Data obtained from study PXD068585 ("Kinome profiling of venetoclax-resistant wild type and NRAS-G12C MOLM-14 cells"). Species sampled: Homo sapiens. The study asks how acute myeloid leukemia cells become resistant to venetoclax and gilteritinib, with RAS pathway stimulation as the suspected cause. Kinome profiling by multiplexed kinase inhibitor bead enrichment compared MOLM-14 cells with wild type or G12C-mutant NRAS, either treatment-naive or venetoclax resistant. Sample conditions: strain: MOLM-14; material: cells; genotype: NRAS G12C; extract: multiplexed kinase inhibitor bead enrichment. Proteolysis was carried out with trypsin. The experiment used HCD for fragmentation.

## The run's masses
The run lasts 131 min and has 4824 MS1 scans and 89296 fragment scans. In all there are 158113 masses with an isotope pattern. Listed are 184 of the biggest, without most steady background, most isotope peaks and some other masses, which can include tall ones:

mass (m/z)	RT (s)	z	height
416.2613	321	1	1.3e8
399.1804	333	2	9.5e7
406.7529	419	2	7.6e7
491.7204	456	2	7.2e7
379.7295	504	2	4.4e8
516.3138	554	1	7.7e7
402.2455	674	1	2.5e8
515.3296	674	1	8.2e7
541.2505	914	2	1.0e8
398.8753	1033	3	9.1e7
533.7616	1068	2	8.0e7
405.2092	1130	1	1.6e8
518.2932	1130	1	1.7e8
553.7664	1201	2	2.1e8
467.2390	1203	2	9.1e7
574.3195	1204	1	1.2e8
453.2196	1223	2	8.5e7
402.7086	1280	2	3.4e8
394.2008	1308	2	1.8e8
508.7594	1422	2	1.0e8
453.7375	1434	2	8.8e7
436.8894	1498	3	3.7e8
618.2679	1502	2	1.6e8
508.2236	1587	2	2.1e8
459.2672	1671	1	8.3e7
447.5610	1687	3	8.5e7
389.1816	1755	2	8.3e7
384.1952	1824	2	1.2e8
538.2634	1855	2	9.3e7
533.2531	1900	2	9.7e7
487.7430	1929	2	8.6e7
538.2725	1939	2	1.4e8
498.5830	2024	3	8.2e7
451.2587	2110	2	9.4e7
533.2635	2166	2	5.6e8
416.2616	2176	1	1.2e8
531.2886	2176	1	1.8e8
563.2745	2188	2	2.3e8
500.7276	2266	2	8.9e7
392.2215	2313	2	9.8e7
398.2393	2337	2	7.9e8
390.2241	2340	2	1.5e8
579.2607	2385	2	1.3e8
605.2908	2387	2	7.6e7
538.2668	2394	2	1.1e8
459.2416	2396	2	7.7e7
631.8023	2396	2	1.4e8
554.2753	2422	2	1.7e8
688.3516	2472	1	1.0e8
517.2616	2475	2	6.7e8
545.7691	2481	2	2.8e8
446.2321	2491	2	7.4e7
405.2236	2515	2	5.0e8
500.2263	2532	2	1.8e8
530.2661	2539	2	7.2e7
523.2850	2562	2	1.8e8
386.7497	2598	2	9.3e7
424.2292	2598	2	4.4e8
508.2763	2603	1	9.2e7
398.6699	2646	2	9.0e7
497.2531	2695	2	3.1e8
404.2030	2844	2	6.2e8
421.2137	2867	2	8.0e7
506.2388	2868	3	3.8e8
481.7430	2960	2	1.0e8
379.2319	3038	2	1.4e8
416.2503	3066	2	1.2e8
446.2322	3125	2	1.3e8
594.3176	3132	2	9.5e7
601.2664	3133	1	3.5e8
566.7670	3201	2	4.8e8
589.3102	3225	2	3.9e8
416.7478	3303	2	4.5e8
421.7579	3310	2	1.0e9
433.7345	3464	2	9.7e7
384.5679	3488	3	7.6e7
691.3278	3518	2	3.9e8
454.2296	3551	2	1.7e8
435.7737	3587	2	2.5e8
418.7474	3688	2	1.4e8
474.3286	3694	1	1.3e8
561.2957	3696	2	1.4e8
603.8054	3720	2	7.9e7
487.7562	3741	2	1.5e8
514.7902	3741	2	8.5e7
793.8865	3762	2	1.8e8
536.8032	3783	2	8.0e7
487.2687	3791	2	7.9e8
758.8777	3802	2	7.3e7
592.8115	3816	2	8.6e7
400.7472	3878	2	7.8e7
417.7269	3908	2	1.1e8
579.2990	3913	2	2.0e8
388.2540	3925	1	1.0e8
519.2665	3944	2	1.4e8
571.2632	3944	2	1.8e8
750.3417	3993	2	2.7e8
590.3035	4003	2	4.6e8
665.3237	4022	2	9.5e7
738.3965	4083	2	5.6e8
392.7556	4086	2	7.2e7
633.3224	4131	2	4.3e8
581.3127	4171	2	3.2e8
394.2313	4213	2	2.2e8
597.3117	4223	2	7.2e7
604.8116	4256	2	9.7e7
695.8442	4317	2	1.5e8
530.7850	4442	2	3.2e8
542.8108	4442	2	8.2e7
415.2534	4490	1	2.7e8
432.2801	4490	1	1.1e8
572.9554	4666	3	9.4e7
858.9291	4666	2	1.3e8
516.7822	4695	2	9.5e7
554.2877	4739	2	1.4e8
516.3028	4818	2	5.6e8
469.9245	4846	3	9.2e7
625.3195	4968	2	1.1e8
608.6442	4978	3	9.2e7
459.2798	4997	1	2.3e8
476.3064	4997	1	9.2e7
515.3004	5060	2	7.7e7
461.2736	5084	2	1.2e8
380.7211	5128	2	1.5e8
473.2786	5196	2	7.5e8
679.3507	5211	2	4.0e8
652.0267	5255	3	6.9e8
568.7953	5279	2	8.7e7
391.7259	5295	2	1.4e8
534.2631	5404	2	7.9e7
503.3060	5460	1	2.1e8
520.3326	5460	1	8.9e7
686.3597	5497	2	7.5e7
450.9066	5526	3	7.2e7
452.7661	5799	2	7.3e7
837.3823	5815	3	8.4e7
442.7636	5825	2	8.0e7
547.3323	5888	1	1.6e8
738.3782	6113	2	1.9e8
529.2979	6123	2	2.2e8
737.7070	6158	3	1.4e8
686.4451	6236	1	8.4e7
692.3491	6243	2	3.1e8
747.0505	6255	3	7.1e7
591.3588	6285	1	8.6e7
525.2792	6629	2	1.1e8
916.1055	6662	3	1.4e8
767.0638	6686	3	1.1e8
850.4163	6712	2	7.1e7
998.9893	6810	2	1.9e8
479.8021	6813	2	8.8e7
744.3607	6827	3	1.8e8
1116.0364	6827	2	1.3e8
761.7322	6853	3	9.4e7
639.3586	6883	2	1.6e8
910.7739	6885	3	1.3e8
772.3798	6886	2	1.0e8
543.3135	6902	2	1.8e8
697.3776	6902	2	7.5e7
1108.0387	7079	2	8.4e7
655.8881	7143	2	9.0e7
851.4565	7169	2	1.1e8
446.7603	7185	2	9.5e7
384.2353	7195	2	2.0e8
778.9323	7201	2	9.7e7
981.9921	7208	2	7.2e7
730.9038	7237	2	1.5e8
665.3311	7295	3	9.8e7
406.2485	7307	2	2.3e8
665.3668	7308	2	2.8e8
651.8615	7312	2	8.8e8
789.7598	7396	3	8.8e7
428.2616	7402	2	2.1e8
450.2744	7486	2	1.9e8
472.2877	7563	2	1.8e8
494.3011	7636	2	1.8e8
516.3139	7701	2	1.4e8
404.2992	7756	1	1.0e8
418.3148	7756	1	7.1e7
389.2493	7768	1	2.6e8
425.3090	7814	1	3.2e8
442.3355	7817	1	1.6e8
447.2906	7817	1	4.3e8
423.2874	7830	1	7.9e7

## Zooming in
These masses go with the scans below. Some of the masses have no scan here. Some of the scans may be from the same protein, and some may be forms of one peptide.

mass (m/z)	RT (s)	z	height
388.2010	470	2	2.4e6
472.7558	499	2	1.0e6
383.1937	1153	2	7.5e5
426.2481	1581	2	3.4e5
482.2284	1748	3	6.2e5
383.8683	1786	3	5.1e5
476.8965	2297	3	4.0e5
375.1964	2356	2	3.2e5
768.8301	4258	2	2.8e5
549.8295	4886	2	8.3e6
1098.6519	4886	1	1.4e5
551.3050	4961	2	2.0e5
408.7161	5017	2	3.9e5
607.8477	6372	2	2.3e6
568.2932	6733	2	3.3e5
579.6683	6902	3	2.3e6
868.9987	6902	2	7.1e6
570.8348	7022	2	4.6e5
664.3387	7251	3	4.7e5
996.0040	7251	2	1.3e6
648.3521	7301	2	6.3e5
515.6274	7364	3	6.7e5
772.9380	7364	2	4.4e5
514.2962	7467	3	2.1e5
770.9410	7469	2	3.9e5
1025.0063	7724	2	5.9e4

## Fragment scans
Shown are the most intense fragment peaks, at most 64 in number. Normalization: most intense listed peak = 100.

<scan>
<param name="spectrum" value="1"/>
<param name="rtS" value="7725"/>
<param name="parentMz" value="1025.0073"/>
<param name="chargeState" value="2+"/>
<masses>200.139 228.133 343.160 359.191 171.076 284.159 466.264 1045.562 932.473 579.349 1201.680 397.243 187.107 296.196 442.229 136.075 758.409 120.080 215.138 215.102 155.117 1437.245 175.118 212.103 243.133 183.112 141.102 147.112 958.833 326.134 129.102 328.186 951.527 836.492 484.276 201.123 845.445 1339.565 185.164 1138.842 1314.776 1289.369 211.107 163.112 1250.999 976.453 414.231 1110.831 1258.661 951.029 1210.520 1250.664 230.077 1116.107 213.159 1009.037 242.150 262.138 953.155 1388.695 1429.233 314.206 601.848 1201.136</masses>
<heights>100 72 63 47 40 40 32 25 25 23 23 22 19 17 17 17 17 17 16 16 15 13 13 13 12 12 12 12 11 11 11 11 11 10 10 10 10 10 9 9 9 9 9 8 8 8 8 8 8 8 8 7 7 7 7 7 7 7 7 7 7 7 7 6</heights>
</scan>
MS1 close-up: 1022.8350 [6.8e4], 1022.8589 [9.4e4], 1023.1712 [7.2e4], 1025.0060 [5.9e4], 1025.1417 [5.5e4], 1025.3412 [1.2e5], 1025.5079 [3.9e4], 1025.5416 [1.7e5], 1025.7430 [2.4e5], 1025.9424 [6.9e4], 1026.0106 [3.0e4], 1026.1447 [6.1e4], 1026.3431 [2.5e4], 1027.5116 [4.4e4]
Annotated peaks:
147.112,y_1 +K
262.138,y_2 +D
359.191,y_3 +P
976.453,y_9
1210.520,y_11 +SM(ox)
1339.565,y_12 +E
171.076,b_1 +(ac)-Q
284.159,b_2 +I
397.243,b_3 +I
484.276,b_4 +S
129.102,y_1-H2O
466.264,b_4-H2O
579.349,b_5-H2O
296.196,int. IIS-H2O
314.206,int. IIS
Best match: (ac)-QIISILESM(ox)SNDTSLPDK
How sure: very likely, 90%
Other candidates: none
Source protein: Mitogen-activated protein kinase kinase kinase 20 (MAP3K20, Q9NYL2)

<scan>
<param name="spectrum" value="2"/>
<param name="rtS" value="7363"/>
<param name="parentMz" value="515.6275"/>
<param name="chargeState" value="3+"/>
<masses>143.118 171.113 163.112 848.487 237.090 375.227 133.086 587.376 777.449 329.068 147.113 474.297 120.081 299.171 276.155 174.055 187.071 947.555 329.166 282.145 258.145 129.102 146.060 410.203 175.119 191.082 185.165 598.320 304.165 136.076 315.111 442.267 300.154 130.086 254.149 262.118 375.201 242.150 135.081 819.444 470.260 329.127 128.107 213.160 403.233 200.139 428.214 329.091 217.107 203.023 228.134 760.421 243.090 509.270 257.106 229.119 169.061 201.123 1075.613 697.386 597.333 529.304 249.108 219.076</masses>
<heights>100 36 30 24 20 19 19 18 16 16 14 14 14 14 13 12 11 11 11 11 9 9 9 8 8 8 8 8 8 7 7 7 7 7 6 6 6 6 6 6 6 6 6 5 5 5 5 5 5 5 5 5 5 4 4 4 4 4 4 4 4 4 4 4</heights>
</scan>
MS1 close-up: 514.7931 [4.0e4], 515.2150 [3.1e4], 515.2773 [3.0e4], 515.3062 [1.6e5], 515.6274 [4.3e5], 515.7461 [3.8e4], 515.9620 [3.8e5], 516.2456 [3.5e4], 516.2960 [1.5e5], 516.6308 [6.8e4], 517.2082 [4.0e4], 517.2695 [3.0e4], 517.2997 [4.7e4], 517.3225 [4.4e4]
Annotated peaks:
147.113,y_1 +K
276.155,y_2 +E
375.227,y_3 +V
474.297,y_4 +V
587.376,y_5 +L
777.449,y_6 +W(kyn)
848.487,y_7 +A
947.555,y_8 +V
1075.613,y_9 +Q
171.113,b_2 +GL
300.154,b_3 +E
470.260,b_5 +GL
598.320,b_6 +Q
697.386,b_7 +V
129.102,y_1-H2O
130.086,y_1-NH3
258.145,y_2-H2O
760.421,y_6-NH3
529.304,y_9-H2O(2+)
282.145,b_3-H2O
143.118,a_2
442.267,a_5
169.061,int. EG-H2O
185.165,int. LV-CO
187.071,int. EG
200.139,int. QV-CO
201.123,int. VE-CO
213.160,int. LV
228.134,int. QV
229.119,int. VE
242.150,int. LQ
262.118,int. AW(kyn)
299.171,int. GLQ
304.165,int. W(kyn)L
375.201,int. AW(kyn)L
403.233,int. W(kyn)LV
428.214,int. EGLQ
Best match: GLEGLQVAW(kyn)LVVEK
How sure: very likely, 90%
Other candidates: none
Source protein: Mitogen-activated protein kinase kinase kinase 20 (MAP3K20, Q9NYL2)

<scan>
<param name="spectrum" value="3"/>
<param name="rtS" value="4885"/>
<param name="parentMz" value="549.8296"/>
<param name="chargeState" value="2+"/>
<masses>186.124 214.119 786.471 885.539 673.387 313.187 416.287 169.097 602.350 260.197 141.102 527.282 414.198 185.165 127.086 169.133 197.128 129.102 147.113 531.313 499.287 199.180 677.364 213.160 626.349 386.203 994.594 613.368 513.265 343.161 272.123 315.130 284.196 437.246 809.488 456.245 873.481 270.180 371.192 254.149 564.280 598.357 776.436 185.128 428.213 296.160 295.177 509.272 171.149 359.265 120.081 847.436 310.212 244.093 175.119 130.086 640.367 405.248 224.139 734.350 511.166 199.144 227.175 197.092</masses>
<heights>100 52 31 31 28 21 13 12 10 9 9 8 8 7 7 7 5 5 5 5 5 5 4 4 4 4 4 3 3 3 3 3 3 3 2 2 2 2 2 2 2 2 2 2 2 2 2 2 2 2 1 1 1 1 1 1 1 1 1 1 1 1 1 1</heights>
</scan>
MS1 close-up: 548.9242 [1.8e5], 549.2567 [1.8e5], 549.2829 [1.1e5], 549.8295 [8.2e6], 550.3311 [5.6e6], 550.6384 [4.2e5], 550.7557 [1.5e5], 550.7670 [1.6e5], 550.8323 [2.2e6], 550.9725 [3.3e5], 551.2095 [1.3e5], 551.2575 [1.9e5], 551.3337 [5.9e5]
Annotated peaks:
147.113,y_1 +K
260.197,y_2 +L
359.265,y_3 +V
416.287,y_4 +G
531.313,y_5 +D
602.350,y_6 +A
673.387,y_7 +A
786.471,y_8 +I
885.539,y_9 +V
214.119,b_2 +NV
313.187,b_3 +V
129.102,y_1-H2O
130.086,y_1-NH3
197.092,b_2-NH3
295.177,b_3-H2O
296.160,b_3-NH3
186.124,a_2
171.149,int. VV-CO
185.128,int. IA
185.165,int. VI-CO
199.144,int. VV
213.160,int. VI
244.093,int. ADG
270.180,int. GVL
272.123,int. DGV
284.196,int. VIA
315.130,int. AADG
343.161,int. ADGV
371.192,int. IAAD
Best match: NVVIAADGVLK
How sure: near certain, 99%
Other candidates: none
Source protein: Mitogen-activated protein kinase kinase kinase 20 (MAP3K20, Q9NYL2)
Probably mixed in: LIPVLVNGM(ox)K [z=2] - b_2 227.175, y_5 564.280, y_6 677.364, y_7 776.436, y_8 873.481

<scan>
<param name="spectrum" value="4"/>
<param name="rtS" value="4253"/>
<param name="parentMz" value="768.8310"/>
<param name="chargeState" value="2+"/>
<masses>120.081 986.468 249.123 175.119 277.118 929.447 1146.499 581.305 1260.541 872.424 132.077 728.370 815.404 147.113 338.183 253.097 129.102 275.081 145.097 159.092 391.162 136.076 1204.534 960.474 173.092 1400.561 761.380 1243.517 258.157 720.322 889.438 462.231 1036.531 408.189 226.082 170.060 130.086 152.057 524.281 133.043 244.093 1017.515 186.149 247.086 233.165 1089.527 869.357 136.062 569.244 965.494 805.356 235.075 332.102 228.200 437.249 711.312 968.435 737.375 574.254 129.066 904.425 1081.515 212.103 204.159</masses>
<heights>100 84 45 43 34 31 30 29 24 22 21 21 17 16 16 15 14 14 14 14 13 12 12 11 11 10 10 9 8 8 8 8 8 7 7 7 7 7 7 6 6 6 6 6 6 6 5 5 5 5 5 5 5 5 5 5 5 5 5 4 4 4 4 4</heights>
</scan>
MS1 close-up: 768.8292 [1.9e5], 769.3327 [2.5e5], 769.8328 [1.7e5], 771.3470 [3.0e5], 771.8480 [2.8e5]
Annotated peaks:
175.119,y_1 +R
338.183,y_2 +Y
437.249,y_3 +V
524.281,y_4 +S
581.305,y_5 +G
728.370,y_6 +F
815.404,y_7 +S
872.424,y_8 +G
929.447,y_9 +G
986.468,y_10 +G
1146.499,y_11 +C(cam)
1260.541,y_12 +N
277.118,b_2 +FE
391.162,b_3 +N
1243.517,y_12-NH3
249.123,a_2
226.082,int. EN-H2O
244.093,int. EN
247.086,int. NC(cam)-CO
275.081,int. NC(cam)
332.102,int. NC(cam)G
120.081,immonium F
133.043,immonium C(cam)
136.076,immonium Y
Best match: FENC(cam)GGGSFGSVYR
How sure: near certain, 99%
Other candidates: none
Source protein: Mitogen-activated protein kinase kinase kinase 20 (MAP3K20, Q9NYL2)

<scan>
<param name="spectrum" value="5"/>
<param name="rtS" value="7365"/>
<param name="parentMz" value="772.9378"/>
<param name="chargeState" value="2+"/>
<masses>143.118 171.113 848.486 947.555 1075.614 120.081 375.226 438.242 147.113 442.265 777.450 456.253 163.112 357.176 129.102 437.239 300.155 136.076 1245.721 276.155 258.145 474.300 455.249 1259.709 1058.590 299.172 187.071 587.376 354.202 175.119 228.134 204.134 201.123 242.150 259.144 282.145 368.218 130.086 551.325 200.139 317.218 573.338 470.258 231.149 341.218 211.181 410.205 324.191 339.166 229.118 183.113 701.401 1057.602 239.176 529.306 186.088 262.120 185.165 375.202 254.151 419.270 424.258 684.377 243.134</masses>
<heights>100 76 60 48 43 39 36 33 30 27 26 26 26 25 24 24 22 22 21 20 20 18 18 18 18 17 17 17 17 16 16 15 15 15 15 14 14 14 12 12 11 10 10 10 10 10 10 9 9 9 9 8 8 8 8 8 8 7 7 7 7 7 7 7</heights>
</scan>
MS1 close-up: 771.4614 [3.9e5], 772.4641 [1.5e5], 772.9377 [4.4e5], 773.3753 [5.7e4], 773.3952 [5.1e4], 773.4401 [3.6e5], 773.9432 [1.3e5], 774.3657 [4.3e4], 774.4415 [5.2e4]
Same neutral mass as scan 2, at another charge and at about the same time. Recurring here: that scan's y_1, y_2, y_3, y_5, y_6, y_7, y_8 and y_9.
Annotated peaks:
147.113,y_1 +K
276.155,y_2 +E
375.226,y_3 +V
587.376,y_5 +LV
777.450,y_6 +W(kyn)
848.486,y_7 +A
947.555,y_8 +V
1075.614,y_9 +Q
1245.721,y_11 +GL
171.113,b_2 +GL
300.155,b_3 +E
357.176,b_4 +G
470.258,b_5 +L
129.102,y_1-H2O
130.086,y_1-NH3
258.145,y_2-H2O
1057.602,y_9-H2O
1058.590,y_9-NH3
529.306,y_9-H2O(2+)
282.145,b_3-H2O
339.166,b_4-H2O
143.118,a_2
442.265,a_5
187.071,int. EG
200.139,int. QV-CO
201.123,int. VE-CO
228.134,int. QV
229.118,int. VE
242.150,int. LQ
243.134,int. LE
262.120,int. AW(kyn)
299.172,int. GLQ
341.218,int. LQV
375.202,int. AW(kyn)L
Best match: GLEGLQVAW(kyn)LVVEK
How sure: very likely, 90%
Other candidates: none
Source protein: Mitogen-activated protein kinase kinase kinase 20 (MAP3K20, Q9NYL2)

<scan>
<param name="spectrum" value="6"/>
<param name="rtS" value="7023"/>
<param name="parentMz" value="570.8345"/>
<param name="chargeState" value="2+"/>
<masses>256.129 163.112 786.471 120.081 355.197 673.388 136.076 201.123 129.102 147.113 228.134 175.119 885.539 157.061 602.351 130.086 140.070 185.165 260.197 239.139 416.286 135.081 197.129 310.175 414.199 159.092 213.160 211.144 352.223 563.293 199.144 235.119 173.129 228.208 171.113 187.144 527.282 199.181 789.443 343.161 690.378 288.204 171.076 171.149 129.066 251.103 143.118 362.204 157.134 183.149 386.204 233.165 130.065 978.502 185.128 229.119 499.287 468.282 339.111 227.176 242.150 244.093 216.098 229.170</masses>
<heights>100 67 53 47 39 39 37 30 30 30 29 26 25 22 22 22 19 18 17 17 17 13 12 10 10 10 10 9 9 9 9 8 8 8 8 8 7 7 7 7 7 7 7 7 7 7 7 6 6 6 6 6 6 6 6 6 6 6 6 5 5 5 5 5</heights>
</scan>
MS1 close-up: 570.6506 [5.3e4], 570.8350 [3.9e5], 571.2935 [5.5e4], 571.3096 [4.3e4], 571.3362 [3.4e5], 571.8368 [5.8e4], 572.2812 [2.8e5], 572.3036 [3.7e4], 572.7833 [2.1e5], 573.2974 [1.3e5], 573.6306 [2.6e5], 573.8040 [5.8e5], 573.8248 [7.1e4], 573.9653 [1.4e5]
Relative to scan 3, this peptide measures about 42.01 Da heavier. Shared peaks include scan 3's y_1, y_2, y_4, y_6, y_7, y_8 and y_9. Shifted by that mass: scan 3's b_2 to 256.129, b_3 to 355.197.
Annotated peaks:
147.113,y_1 +K
260.197,y_2 +L
416.286,y_4 +GV
602.351,y_6 +AD
673.388,y_7 +A
786.471,y_8 +I
885.539,y_9 +V
157.061,b_1 +(ac)-N
256.129,b_2 +V
355.197,b_3 +V
468.282,b_4 +I
129.102,y_1-H2O
130.086,y_1-NH3
129.066,a_1
228.134,a_2
157.134,int. IA-CO
171.149,int. VV-CO
185.128,int. IA
185.165,int. VI-CO
199.144,int. VV
213.160,int. VI
244.093,int. ADG
343.161,int. ADGV
Best match: (ac)-NVVIAADGVLK
How sure: very likely, 90%
Other candidates: none
Source protein: Mitogen-activated protein kinase kinase kinase 20 (MAP3K20, Q9NYL2)

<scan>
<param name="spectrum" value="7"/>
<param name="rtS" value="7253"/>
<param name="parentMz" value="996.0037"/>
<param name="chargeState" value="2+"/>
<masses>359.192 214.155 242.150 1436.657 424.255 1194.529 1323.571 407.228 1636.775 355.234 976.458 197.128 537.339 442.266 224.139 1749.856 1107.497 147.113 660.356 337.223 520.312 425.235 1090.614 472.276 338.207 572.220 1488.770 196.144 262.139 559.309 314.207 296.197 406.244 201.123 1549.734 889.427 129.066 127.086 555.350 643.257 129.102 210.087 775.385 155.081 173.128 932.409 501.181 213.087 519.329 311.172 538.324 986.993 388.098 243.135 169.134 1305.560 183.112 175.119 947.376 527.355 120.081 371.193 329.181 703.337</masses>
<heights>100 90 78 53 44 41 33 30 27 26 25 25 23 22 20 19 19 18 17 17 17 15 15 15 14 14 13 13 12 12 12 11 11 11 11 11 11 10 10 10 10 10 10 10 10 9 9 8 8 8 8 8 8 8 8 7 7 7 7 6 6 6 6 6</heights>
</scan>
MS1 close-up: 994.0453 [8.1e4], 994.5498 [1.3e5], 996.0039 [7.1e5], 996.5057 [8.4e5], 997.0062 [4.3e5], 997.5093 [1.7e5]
Compared with scan 1, this peptide measures about 58.01 Da lighter. The peaks in common include that scan's y_1, y_2, y_3 and y_9.
Annotated peaks:
147.113,y_1 +K
262.139,y_2 +D
359.192,y_3 +P
472.276,y_4 +L
559.309,y_5 +S
660.356,y_6 +T
775.385,y_7 +D
889.427,y_8 +N
976.458,y_9 +S
1107.497,y_10 +M
1194.529,y_11 +S
1323.571,y_12 +E
1436.657,y_13 +L
1549.734,y_14 +I
1636.775,y_15 +S
1749.856,y_16 +I
242.150,b_2 +QI
355.234,b_3 +I
442.266,b_4 +S
555.350,b_5 +I
129.102,y_1-H2O
1305.560,y_12-H2O
224.139,b_2-H2O
337.223,b_3-H2O
338.207,b_3-NH3
424.255,b_4-H2O
425.235,b_4-NH3
537.339,b_5-H2O
538.324,b_5-NH3
214.155,a_2
527.355,a_5
986.993,precursor-H2O(2+)
173.128,int. IS-CO
183.112,int. IS-H2O
201.123,int. IS
213.087,int. PD
243.135,int. LE
296.197,int. IIS-H2O
314.207,int. IIS
Best match: QIISILESMSNDTSLPDK
How sure: near certain, 99%
Other candidates: none
Source protein: Mitogen-activated protein kinase kinase kinase 20 (MAP3K20, Q9NYL2)

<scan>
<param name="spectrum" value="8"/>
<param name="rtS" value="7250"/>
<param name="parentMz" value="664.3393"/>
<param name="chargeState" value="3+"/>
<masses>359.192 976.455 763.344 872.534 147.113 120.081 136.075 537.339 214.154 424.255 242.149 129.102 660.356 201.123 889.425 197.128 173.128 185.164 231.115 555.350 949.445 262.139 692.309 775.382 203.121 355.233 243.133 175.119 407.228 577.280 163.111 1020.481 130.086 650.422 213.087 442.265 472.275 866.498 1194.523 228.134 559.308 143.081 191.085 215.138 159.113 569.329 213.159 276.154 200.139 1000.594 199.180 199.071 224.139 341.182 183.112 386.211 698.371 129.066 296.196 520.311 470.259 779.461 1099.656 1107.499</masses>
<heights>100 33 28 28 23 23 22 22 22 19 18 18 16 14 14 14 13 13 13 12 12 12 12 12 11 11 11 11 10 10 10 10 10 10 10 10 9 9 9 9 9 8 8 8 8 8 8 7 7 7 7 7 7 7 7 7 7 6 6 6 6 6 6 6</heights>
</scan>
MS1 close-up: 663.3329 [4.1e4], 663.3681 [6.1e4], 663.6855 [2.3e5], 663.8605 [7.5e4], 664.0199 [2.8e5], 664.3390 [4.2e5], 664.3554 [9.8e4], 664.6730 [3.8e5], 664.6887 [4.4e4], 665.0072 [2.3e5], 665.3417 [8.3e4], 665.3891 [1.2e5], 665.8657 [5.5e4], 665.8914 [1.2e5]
Same neutral mass as scan 7, at another charge and at about the same time. The peaks in common include scan 7's y_4, y_5, y_6, y_7, y_8, y_9, y_10 and y_11.
Annotated peaks:
147.113,y_1 +K
262.139,y_2 +D
359.192,y_3 +P
472.275,y_4 +L
559.308,y_5 +S
660.356,y_6 +T
775.382,y_7 +D
889.425,y_8 +N
976.455,y_9 +S
1107.499,y_10 +M
1194.523,y_11 +S
242.149,b_2 +QI
355.233,b_3 +I
442.265,b_4 +S
555.350,b_5 +I
129.102,y_1-H2O
130.086,y_1-NH3
341.182,y_3-H2O
224.139,b_2-H2O
424.255,b_4-H2O
537.339,b_5-H2O
650.422,b_6-H2O
779.461,b_7-H2O
866.498,b_8-H2O
214.154,a_2
173.128,int. IS-CO
183.112,int. IS-H2O
201.123,int. IS
213.087,int. PD
215.138,int. LE-CO
243.133,int. LE
Best match: QIISILESMSNDTSLPDK
How sure: near certain, 99%
Other candidates: none
Source protein: Mitogen-activated protein kinase kinase kinase 20 (MAP3K20, Q9NYL2)

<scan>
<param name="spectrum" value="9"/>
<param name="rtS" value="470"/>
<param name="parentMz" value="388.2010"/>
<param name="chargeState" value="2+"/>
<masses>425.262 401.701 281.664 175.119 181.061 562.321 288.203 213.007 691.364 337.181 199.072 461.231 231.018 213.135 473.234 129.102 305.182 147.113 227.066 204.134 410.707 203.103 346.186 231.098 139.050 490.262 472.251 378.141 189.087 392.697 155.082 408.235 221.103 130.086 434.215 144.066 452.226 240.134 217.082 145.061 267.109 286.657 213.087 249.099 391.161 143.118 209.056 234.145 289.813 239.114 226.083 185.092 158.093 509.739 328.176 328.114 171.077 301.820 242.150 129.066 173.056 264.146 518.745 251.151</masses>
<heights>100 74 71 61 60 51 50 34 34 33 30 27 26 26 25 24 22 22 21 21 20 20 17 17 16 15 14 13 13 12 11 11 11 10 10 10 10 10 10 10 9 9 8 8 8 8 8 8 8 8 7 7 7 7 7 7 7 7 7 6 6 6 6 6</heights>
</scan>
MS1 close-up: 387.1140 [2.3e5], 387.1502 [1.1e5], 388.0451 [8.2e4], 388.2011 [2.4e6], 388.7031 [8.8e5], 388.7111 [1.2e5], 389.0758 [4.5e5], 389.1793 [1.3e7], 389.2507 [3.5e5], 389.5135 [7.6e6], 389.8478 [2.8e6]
Annotated peaks:
147.113,y_1 +K
204.134,y_2 +G
305.182,y_3 +T
129.102,y_1-H2O
130.086,y_1-NH3
226.083,b_2-H2O
227.066,b_2-NH3
Best match: ENNITGK
How sure: toss-up, 45%
Other candidates: DGLQQSK - long shot, 10%
Different peptides fit this precursor.
Source protein: Mitogen-activated protein kinase kinase kinase 20 (MAP3K20, Q9NYL2) (or a close relative), if the peptide is right

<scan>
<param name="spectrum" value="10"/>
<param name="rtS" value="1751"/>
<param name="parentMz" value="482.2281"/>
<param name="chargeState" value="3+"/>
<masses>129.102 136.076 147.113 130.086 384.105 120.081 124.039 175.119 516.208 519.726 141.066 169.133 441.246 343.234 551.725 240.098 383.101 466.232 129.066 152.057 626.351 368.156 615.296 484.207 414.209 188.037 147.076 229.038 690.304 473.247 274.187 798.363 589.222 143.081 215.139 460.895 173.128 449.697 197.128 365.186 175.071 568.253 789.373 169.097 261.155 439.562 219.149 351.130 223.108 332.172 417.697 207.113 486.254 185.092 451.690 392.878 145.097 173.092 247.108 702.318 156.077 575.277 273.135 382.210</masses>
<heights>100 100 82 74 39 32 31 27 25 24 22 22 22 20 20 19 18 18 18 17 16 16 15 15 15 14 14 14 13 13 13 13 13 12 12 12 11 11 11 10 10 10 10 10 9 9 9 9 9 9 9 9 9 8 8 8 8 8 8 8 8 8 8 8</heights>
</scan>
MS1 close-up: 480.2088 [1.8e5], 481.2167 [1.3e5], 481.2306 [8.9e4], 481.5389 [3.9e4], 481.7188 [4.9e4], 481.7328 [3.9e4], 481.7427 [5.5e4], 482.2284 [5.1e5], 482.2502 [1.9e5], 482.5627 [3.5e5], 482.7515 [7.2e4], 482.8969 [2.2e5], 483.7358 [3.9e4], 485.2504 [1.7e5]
Annotated peaks:
147.113,y_1 +K
343.234,y_3 +PV
414.209,y_7(2+)
451.690,b_7(2+)
516.208,b_8(2+) +E
551.725,b_9(2+) +A
129.102,y_1-H2O
130.086,y_1-NH3
626.351,y_6-CH4SO
382.210,y_7-CH4SO(2+)
141.066,b_2-CH4SO
460.895,precursor-CH4SO(3+)
136.076,immonium Y
Best match: GM(ox)HYLHM(ox)EAPVK
How sure: very likely, 90%
Other candidates: none
Source protein: Mitogen-activated protein kinase kinase kinase 20 (MAP3K20, Q9NYL2)

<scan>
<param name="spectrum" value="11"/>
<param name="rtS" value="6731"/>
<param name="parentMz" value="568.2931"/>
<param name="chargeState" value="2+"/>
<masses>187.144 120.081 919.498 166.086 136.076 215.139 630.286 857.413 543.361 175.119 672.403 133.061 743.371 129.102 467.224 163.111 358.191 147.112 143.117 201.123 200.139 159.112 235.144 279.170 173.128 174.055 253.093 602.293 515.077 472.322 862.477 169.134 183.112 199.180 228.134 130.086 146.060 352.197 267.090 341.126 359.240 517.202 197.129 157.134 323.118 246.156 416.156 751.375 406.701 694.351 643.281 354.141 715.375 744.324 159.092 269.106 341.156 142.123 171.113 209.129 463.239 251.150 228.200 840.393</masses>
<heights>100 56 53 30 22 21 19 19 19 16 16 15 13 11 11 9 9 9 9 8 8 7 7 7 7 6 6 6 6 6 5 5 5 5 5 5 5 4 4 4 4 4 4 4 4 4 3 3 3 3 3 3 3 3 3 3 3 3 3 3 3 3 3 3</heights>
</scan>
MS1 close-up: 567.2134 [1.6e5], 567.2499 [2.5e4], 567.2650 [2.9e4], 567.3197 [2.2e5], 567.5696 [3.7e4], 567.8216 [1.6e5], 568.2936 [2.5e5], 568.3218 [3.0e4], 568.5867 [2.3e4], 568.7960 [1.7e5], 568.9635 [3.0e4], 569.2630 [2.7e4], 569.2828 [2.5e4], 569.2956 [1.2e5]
Annotated peaks:
166.086,y_1 +F
279.170,y_2 +L
215.139,b_2 +LT
352.197,b_3 +H
467.224,b_4 +D
630.286,b_5 +Y
743.371,b_6 +I
857.413,b_7 +N
197.129,b_2-H2O
840.393,b_7-NH3
187.144,a_2
602.293,a_5
715.375,a_6
200.139,int. IN-CO
228.134,int. IN
253.093,int. HD
354.141,int. THD
416.156,int. HDY
517.202,int. THDY
120.081,immonium F
136.076,immonium Y
Best match: LTHDYINLF
How sure: near certain, 99%
Other candidates: none
Source protein: Mitogen-activated protein kinase kinase kinase 20 (MAP3K20, Q9NYL2)

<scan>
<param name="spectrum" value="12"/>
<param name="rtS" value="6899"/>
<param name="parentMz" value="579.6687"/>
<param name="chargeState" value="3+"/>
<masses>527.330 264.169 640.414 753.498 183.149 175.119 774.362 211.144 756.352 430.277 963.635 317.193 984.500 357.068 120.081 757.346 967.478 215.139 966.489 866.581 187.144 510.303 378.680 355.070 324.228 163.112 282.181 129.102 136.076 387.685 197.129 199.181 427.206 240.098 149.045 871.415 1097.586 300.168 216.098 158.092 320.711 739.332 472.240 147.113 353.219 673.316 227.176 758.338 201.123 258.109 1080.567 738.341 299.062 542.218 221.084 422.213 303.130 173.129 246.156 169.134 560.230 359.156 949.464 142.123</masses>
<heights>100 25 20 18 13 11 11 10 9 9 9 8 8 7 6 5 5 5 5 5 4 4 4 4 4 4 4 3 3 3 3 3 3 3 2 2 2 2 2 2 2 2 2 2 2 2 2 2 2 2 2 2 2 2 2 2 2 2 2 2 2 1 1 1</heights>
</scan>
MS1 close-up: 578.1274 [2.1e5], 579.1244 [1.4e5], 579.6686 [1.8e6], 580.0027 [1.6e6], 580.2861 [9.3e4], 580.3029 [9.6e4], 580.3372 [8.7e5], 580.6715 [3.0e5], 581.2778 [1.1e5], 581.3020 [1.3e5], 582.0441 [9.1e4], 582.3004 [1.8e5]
Annotated peaks:
175.119,y_1 +R
246.156,y_2 +A
317.193,y_3 +A
430.277,y_4 +L
527.330,y_5 +P
264.169,y_5(2+)
640.414,y_6 +L
320.711,y_6(2+)
753.498,y_7 +L
866.581,y_8 +L
963.635,y_9 +P
215.139,b_2 +LT
472.240,b_4 +EQ
673.316,b_6 +SN
774.362,b_7 +T
871.415,b_8 +P
984.500,b_9 +L
1097.586,b_10 +L
158.092,y_1-NH3
300.168,y_3-NH3
510.303,y_5-NH3
197.129,b_2-H2O
756.352,b_7-H2O
966.489,b_9-H2O
967.478,b_9-NH3
1080.567,b_10-NH3
187.144,a_2
183.149,int. PL-CO
199.181,int. LL-CO
211.144,int. PL
216.098,int. QS
227.176,int. LL
240.098,int. EQ-H2O
258.109,int. EQ
282.181,int. PLA
303.130,int. SNT
324.228,int. PLL
353.219,int. PLAA
359.156,int. TEQ
Best match: LTEQSNTPLLLPLAAR
How sure: near certain, 99%
Other candidates: none
Source protein: a variant or close relative of Mitogen-activated protein kinase kinase kinase 20 (MAP3K20, Q9NYL2)

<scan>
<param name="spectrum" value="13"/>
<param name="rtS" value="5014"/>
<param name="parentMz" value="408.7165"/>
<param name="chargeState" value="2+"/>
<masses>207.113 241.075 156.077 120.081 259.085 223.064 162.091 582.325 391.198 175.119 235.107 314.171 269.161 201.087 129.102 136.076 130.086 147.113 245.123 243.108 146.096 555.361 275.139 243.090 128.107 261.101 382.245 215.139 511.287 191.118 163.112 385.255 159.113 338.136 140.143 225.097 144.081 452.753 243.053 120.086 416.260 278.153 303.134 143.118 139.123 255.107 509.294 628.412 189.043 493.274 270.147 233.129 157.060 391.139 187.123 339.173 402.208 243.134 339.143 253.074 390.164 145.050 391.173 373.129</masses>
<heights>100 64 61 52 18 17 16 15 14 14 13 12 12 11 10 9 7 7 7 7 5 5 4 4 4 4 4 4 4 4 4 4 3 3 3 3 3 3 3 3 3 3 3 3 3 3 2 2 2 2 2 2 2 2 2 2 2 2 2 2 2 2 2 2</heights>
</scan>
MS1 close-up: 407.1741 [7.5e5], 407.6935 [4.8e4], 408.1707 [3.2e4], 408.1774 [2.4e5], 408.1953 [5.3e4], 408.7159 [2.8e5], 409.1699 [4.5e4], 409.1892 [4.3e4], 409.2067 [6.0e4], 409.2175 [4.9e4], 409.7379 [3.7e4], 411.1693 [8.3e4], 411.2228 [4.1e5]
Annotated peaks:
156.077,y_1 +H
269.161,y_2 +L
382.245,y_3 +L
511.287,y_4 +E
582.325,y_5 +A
235.107,b_2 +SF
493.274,y_4-H2O
207.113,a_2
278.153,a_3
201.087,int. AE
215.139,int. EL-CO
243.134,int. EL
314.171,int. AEL
120.081,immonium F
Best match: SFAELLH
How sure: very likely, 95%
Other candidates: none
Source protein: Mitogen-activated protein kinase kinase kinase 20 (MAP3K20, Q9NYL2)

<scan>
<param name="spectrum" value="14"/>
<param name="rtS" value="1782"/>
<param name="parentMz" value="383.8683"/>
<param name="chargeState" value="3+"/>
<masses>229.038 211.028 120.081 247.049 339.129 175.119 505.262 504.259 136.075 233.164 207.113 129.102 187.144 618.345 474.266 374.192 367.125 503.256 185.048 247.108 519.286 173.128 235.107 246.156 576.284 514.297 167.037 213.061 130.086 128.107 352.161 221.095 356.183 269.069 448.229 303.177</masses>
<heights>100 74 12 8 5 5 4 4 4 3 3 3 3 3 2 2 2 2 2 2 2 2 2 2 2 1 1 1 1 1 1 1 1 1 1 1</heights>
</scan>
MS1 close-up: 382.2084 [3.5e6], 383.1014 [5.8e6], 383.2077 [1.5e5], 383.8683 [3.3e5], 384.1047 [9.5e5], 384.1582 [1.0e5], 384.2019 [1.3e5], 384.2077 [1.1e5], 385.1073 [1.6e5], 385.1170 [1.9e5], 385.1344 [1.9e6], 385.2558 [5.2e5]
Annotated peaks:
175.119,y_1 +R
448.229,y_3 +WS
576.284,y_4 +Q
374.192,b_3 +HVH
356.183,b_3-H2O
Best match: HVHSIQWSR
How sure: very likely, 90%
Other candidates: none
Source protein: Mitogen-activated protein kinase kinase kinase 20 (MAP3K20, Q9NYL2)

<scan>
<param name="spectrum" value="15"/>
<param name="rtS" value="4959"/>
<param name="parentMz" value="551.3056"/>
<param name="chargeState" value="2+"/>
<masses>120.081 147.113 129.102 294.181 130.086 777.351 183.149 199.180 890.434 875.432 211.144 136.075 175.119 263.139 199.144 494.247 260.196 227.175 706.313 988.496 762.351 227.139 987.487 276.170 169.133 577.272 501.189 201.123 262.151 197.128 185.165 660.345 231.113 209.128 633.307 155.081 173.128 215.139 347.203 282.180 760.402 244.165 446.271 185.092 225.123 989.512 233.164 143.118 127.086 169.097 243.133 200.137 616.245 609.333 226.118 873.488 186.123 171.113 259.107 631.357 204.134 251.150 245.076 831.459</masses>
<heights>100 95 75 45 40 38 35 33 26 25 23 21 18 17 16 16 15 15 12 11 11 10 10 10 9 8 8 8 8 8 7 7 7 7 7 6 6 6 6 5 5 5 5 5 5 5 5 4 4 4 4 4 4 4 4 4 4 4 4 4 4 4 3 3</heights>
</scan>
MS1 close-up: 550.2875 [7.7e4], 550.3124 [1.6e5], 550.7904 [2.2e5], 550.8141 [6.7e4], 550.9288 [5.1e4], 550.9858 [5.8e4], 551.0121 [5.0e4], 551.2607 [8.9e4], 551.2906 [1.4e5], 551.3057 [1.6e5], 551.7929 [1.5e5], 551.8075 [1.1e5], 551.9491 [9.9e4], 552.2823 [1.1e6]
Annotated peaks:
147.113,y_1 +K
260.196,y_2 +L
633.307,y_5 +EED
762.351,y_6 +E
875.432,y_7 +L
227.175,b_2 +LL
129.102,y_1-H2O
130.086,y_1-NH3
199.180,a_2
Best match: LLLEEEDLK
How sure: near certain, 99%
Other candidates: none
Source protein: Mitogen-activated protein kinase kinase kinase 20 (MAP3K20, Q9NYL2)

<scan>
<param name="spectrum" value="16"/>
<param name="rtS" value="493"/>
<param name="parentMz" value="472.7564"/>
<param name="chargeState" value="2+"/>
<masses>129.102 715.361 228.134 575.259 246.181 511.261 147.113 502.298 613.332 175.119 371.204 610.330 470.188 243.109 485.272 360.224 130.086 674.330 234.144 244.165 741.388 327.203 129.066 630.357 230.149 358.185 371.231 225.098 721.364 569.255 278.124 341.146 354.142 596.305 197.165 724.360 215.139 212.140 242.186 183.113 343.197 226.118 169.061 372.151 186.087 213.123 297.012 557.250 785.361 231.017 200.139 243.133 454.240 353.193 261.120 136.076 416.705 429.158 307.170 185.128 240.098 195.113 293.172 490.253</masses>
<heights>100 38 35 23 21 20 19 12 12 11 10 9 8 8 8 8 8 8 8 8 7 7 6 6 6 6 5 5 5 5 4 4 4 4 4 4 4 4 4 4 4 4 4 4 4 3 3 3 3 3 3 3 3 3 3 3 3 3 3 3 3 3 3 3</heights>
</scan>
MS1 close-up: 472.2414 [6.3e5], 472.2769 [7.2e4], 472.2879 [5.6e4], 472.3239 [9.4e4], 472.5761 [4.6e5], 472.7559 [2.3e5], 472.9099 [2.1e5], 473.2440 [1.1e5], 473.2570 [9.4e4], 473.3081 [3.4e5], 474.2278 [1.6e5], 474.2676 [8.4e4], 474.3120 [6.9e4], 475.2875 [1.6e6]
Annotated peaks:
147.113,y_1 +K
246.181,y_2 +V
490.253,y_4 +DE
715.361,y_6 +PQ
358.185,y_6(2+)
230.149,b_2 +TK
327.203,b_3 +P
228.134,b_4(2+) +Q
129.102,y_1-H2O
130.086,y_1-NH3
212.140,b_2-H2O
213.123,b_2-NH3
341.146,int. PQD
470.188,int. PQDE
569.255,int. PQDEV
Best match: TKPQDEVK
How sure: very likely, 90%
Other candidates: none
Source protein: Mitogen-activated protein kinase kinase kinase 20 (MAP3K20, Q9NYL2)

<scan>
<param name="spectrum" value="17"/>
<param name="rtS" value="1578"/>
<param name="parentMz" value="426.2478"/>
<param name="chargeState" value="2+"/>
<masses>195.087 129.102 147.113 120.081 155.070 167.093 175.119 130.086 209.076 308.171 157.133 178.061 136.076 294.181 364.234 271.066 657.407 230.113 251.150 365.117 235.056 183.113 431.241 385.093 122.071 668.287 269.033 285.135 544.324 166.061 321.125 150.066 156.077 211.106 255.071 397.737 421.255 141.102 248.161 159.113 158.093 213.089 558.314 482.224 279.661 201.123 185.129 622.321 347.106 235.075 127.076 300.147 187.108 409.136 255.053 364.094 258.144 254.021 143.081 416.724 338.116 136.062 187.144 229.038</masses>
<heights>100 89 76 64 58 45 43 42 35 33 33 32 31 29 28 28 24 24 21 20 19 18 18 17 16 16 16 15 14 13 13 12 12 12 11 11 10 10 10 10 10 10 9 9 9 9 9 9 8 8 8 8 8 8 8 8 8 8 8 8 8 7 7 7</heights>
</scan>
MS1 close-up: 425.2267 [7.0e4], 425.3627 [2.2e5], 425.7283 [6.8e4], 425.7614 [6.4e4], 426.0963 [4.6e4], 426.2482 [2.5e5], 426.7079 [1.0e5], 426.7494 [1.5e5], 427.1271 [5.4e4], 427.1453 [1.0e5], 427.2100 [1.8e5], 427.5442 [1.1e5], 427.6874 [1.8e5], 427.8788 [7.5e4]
Annotated peaks:
147.113,y_1 +K
294.181,y_2 +F
431.241,y_3 +H
544.324,y_4 +I
657.407,y_5 +I
397.737,y_6(2+) +H
195.087,b_2 +GH
308.171,b_3 +I
421.255,b_4 +I
558.314,b_5 +H
279.661,b_5(2+)
129.102,y_1-H2O
130.086,y_1-NH3
167.093,a_2
364.234,int. HII
120.081,immonium F
Best match: GHIIHFK
How sure: near certain, 99%
Other candidates: none
Source protein: Mitogen-activated protein kinase kinase kinase 20 (MAP3K20, Q9NYL2)

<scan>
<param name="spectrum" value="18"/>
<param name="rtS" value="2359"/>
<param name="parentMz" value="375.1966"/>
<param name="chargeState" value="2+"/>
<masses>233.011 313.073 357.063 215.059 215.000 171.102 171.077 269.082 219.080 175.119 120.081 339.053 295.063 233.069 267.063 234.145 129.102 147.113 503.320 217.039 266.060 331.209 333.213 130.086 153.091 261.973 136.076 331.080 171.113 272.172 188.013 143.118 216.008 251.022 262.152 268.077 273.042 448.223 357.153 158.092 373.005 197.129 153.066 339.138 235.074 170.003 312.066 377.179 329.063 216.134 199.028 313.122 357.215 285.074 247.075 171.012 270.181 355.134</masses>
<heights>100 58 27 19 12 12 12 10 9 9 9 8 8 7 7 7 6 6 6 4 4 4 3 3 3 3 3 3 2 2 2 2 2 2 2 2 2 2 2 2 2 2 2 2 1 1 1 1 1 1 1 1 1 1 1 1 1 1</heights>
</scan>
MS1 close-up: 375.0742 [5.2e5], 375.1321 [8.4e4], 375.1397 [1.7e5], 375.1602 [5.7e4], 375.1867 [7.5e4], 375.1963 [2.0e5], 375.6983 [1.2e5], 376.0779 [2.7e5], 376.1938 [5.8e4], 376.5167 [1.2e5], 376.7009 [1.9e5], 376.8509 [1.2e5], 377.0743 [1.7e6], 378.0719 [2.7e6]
Annotated peaks:
147.113,y_1 +K
234.145,y_2 +S
333.213,y_3 +V
503.320,y_5 +GI
247.075,b_2 +DM
129.102,y_1-H2O
130.086,y_1-NH3
216.134,y_2-H2O
219.080,a_2
Best match: DMGIVSK
How sure: very likely, 90%
Other candidates: none
Source protein: Mitogen-activated protein kinase kinase kinase 20 (MAP3K20, Q9NYL2)

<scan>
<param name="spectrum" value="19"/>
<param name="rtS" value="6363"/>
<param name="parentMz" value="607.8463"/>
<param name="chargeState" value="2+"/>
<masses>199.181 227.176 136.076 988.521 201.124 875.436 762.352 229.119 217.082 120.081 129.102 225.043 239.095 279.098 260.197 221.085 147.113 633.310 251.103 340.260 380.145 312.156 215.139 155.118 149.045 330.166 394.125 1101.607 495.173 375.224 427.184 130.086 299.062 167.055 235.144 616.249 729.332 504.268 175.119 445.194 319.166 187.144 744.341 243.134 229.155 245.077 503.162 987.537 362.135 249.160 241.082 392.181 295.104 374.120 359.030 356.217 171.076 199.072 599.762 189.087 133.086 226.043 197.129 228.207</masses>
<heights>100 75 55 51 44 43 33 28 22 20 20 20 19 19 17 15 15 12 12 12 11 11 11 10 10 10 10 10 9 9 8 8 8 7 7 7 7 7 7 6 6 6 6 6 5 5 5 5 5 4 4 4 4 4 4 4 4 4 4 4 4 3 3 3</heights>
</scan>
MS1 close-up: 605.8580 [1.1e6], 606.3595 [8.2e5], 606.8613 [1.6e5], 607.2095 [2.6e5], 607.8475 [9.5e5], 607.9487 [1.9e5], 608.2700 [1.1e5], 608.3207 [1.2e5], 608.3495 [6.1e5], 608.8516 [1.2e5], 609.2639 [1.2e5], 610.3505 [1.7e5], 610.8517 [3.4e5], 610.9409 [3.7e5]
Against scan 15, the neutral mass is about 113.08 Da heavier. The peaks in common include that scan's b_2, y_1, y_2, y_5, y_6 and y_7.
Annotated peaks:
147.113,y_1 +K
260.197,y_2 +L
375.224,y_3 +D
504.268,y_4 +E
633.310,y_5 +E
762.352,y_6 +E
875.436,y_7 +L
988.521,y_8 +L
1101.607,y_9 +L
227.176,b_2 +LL
340.260,b_3 +L
129.102,y_1-H2O
130.086,y_1-NH3
744.341,y_6-H2O
199.181,a_2
201.124,int. DL-CO
215.139,int. LE-CO
217.082,int. ED-CO
229.119,int. DL
243.134,int. LE
245.077,int. ED
356.217,int. LLE
374.120,int. EED
503.162,int. EEED
Best match: LLLLEEEDLK
How sure: near certain, 99%
Other candidates: none
Source protein: Mitogen-activated protein kinase kinase kinase 20 (MAP3K20, Q9NYL2)

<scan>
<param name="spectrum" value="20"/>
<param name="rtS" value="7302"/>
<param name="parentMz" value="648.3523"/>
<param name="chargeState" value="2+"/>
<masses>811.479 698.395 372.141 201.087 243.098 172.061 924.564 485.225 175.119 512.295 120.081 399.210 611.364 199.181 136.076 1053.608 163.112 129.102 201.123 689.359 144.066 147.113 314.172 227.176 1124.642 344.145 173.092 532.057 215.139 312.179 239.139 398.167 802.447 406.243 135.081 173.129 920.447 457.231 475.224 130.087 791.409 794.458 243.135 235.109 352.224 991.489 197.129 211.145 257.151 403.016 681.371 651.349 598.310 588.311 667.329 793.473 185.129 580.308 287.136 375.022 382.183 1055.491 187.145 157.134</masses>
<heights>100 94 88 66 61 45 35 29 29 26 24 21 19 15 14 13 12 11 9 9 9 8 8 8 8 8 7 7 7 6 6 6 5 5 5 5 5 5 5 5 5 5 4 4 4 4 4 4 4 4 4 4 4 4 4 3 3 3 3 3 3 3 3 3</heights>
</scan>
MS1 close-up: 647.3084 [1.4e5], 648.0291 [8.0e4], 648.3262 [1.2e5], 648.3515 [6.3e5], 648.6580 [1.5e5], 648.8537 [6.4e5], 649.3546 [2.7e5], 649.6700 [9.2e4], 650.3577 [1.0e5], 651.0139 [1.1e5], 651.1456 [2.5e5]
Annotated peaks:
175.119,y_1 +R
312.179,y_2 +H
399.210,y_3 +S
512.295,y_4 +L
611.364,y_5 +V
698.395,y_6 +S
811.479,y_7 +L
406.243,y_7(2+)
924.564,y_8 +I
1053.608,y_9 +E
1124.642,y_10 +A
172.061,b_1 +(ac)-E
243.098,b_2 +A
372.141,b_3 +E
485.225,b_4 +I
598.310,b_5 +L
382.183,y_3-NH3
681.371,y_6-NH3
793.473,y_7-H2O
794.458,y_7-NH3
667.329,b_6-H2O
144.066,a_1
344.145,a_3
457.231,a_4
173.092,int. AE-CO
173.129,int. LS-CO
199.181,int. IL-CO
201.087,int. AE
201.123,int. LS
215.139,int. EI-CO
227.176,int. IL
243.135,int. EI
314.172,int. AEI
Best match: (ac)-EAEILSVLSHR
How sure: very likely, 90%
Other candidates: none
Source protein: Mitogen-activated protein kinase kinase kinase 20 (MAP3K20, Q9NYL2)

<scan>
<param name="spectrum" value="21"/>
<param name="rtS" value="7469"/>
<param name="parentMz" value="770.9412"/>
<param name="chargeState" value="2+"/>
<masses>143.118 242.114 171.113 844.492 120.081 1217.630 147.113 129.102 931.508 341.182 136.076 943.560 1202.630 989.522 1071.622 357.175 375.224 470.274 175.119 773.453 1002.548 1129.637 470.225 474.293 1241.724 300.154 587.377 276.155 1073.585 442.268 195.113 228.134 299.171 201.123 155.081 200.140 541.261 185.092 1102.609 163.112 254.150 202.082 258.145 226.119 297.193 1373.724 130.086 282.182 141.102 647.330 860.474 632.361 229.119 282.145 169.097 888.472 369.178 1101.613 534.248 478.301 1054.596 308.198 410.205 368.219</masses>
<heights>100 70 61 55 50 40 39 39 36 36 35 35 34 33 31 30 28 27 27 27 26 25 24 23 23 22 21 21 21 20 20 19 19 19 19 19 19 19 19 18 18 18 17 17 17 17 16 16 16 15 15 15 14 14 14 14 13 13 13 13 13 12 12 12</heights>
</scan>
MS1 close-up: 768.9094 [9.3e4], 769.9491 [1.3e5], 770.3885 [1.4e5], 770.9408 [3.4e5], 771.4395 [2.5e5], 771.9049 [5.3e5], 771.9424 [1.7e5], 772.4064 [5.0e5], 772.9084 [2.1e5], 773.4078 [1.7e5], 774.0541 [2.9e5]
Compared with scan 2, this peptide measures about 3.99 Da lighter. The peaks in common include scan 2's b_2, b_3, y_1, y_2, y_3, y_4 and y_5. Moved by the same mass: scan 2's y_6 to 773.453, y_7 to 844.492, y_8 to 943.560, y_9 to 1071.622.
Annotated peaks:
147.113,y_1 +K
276.155,y_2 +E
375.224,y_3 +V
474.293,y_4 +V
587.377,y_5 +L
773.453,y_6 +W
844.492,y_7 +A
943.560,y_8 +V
1071.622,y_9 +Q
1241.724,y_11 +GL
171.113,b_2 +GL
300.154,b_3 +E
357.175,b_4 +G
129.102,y_1-H2O
130.086,y_1-NH3
258.145,y_2-H2O
1054.596,y_9-NH3
282.145,b_3-H2O
143.118,a_2
299.171,int. GLQ
470.274,int. VAWL
Best match: GLEGLQVAWLVVEK
How sure: near certain, 99%
Other candidates: none
Source protein: Mitogen-activated protein kinase kinase kinase 20 (MAP3K20, Q9NYL2)

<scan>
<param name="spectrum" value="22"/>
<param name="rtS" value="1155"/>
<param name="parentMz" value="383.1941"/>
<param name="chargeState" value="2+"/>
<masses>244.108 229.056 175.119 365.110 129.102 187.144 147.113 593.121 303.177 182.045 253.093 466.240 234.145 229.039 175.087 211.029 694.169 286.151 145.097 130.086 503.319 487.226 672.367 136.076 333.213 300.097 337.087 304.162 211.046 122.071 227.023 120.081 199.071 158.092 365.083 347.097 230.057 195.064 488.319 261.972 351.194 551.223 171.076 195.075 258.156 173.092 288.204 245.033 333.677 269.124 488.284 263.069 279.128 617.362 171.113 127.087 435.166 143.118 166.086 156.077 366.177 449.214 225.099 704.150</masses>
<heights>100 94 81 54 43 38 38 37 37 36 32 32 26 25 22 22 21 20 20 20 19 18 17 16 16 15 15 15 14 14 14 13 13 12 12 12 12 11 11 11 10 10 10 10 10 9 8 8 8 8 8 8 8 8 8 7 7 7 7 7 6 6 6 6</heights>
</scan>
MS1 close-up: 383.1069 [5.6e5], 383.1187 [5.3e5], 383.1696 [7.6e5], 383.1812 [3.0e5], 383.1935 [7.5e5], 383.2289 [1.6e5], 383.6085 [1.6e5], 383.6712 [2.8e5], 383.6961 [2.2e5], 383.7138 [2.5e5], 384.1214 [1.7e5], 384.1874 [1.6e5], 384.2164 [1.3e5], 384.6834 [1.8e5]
Compared with scan 18, the neutral mass is about 16.00 Da heavier. Recurring here: that scan's y_1, y_2, y_3 and y_5. Moved by the same mass: that scan's b_2 to 263.069.
Annotated peaks:
147.113,y_1 +K
234.145,y_2 +S
333.213,y_3 +V
503.319,y_5 +GI
263.069,b_2 +DM(ox)
129.102,y_1-H2O
130.086,y_1-NH3
199.071,b_2-CH4SO
351.194,precursor-CH4SO(2+)
Best match: DM(ox)GIVSK
How sure: very likely, 90%
Other candidates: none
Source protein: Mitogen-activated protein kinase kinase kinase 20 (MAP3K20, Q9NYL2)

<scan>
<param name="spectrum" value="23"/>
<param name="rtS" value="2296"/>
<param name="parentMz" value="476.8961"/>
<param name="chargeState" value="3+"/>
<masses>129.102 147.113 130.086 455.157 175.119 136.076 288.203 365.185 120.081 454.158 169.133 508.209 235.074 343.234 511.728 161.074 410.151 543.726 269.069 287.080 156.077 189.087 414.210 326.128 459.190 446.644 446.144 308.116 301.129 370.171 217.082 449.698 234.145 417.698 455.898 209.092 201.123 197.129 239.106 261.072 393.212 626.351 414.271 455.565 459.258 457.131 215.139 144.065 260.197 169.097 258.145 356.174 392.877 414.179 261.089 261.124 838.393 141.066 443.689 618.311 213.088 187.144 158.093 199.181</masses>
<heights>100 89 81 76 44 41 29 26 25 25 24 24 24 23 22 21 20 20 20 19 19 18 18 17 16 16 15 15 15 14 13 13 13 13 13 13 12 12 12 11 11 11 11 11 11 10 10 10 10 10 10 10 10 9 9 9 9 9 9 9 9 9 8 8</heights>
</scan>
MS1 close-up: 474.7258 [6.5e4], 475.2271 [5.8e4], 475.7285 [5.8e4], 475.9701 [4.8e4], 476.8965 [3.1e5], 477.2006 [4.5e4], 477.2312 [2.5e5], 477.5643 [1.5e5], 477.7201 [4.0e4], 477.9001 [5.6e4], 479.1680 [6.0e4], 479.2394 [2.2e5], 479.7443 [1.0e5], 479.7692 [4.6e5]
Against scan 10, this peptide measures about 16.00 Da lighter. Recurring here: scan 10's y_1, y_3 and y_7(2+). Moved by the same mass, divided by the ion's charge: scan 10's b_7(2+) to 443.689, b_8(2+) to 508.209, b_9(2+) to 543.726.
Annotated peaks:
147.113,y_1 +K
343.234,y_3 +PV
414.271,y_4 +A
414.210,y_7(2+) +HM(ox)E
326.128,b_3 +GMH
370.171,b_6(2+) +YLH
443.689,b_7(2+) +M(ox)
508.209,b_8(2+) +E
543.726,b_9(2+) +A
129.102,y_1-H2O
130.086,y_1-NH3
626.351,y_6-CH4SO
308.116,b_3-H2O
161.074,a_2
455.565,precursor-CH4SO(3+)
136.076,immonium Y
455.898,precursor-CH4SO(3+)+i
Best match: GMHYLHM(ox)EAPVK
How sure: near certain, 99%
Other candidates: none
Source protein: Mitogen-activated protein kinase kinase kinase 20 (MAP3K20, Q9NYL2)

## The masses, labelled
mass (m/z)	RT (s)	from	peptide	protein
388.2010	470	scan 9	ENNITGK (only a guess)	MAP3K20 (or a close relative), if the peptide is right
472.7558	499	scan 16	TKPQDEVK	MAP3K20
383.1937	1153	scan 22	DM(ox)GIVSK	MAP3K20
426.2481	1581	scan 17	GHIIHFK	MAP3K20
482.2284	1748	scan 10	GM(ox)HYLHM(ox)EAPVK	MAP3K20
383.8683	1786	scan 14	HVHSIQWSR	MAP3K20
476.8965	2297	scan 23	GMHYLHM(ox)EAPVK	MAP3K20
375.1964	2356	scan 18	DMGIVSK	MAP3K20
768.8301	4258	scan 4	FENC(cam)GGGSFGSVYR	MAP3K20
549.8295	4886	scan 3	NVVIAADGVLK	MAP3K20
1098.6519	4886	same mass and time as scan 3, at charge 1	NVVIAADGVLK	MAP3K20
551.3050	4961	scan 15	LLLEEEDLK	MAP3K20
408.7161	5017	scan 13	SFAELLH	MAP3K20
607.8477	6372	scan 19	LLLLEEEDLK	MAP3K20
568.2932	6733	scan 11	LTHDYINLF	MAP3K20
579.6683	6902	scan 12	LTEQSNTPLLLPLAAR	a variant or close relative of MAP3K20
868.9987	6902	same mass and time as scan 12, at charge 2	LTEQSNTPLLLPLAAR	a variant or close relative of MAP3K20
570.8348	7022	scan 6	(ac)-NVVIAADGVLK	MAP3K20
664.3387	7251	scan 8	QIISILESMSNDTSLPDK	MAP3K20
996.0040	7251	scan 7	QIISILESMSNDTSLPDK	MAP3K20
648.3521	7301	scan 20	(ac)-EAEILSVLSHR	MAP3K20
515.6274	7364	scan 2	GLEGLQVAW(kyn)LVVEK	MAP3K20
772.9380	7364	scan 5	GLEGLQVAW(kyn)LVVEK	MAP3K20
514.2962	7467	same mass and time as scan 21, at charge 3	GLEGLQVAWLVVEK	MAP3K20
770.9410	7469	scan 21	GLEGLQVAWLVVEK	MAP3K20
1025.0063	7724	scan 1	(ac)-QIISILESM(ox)SNDTSLPDK	MAP3K20

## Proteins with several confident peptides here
- Scans 1, 2, 3, 4, 5, 6, 7, 8, 10, 11, 12, 13, 14, 15, 16, 17, 18, 19, 20, 21, 22 and 23: 15 peptides of Mitogen-activated protein kinase kinase kinase 20 (MAP3K20, Q9NYL2) or of its close relatives. Scan 9 may belong here too.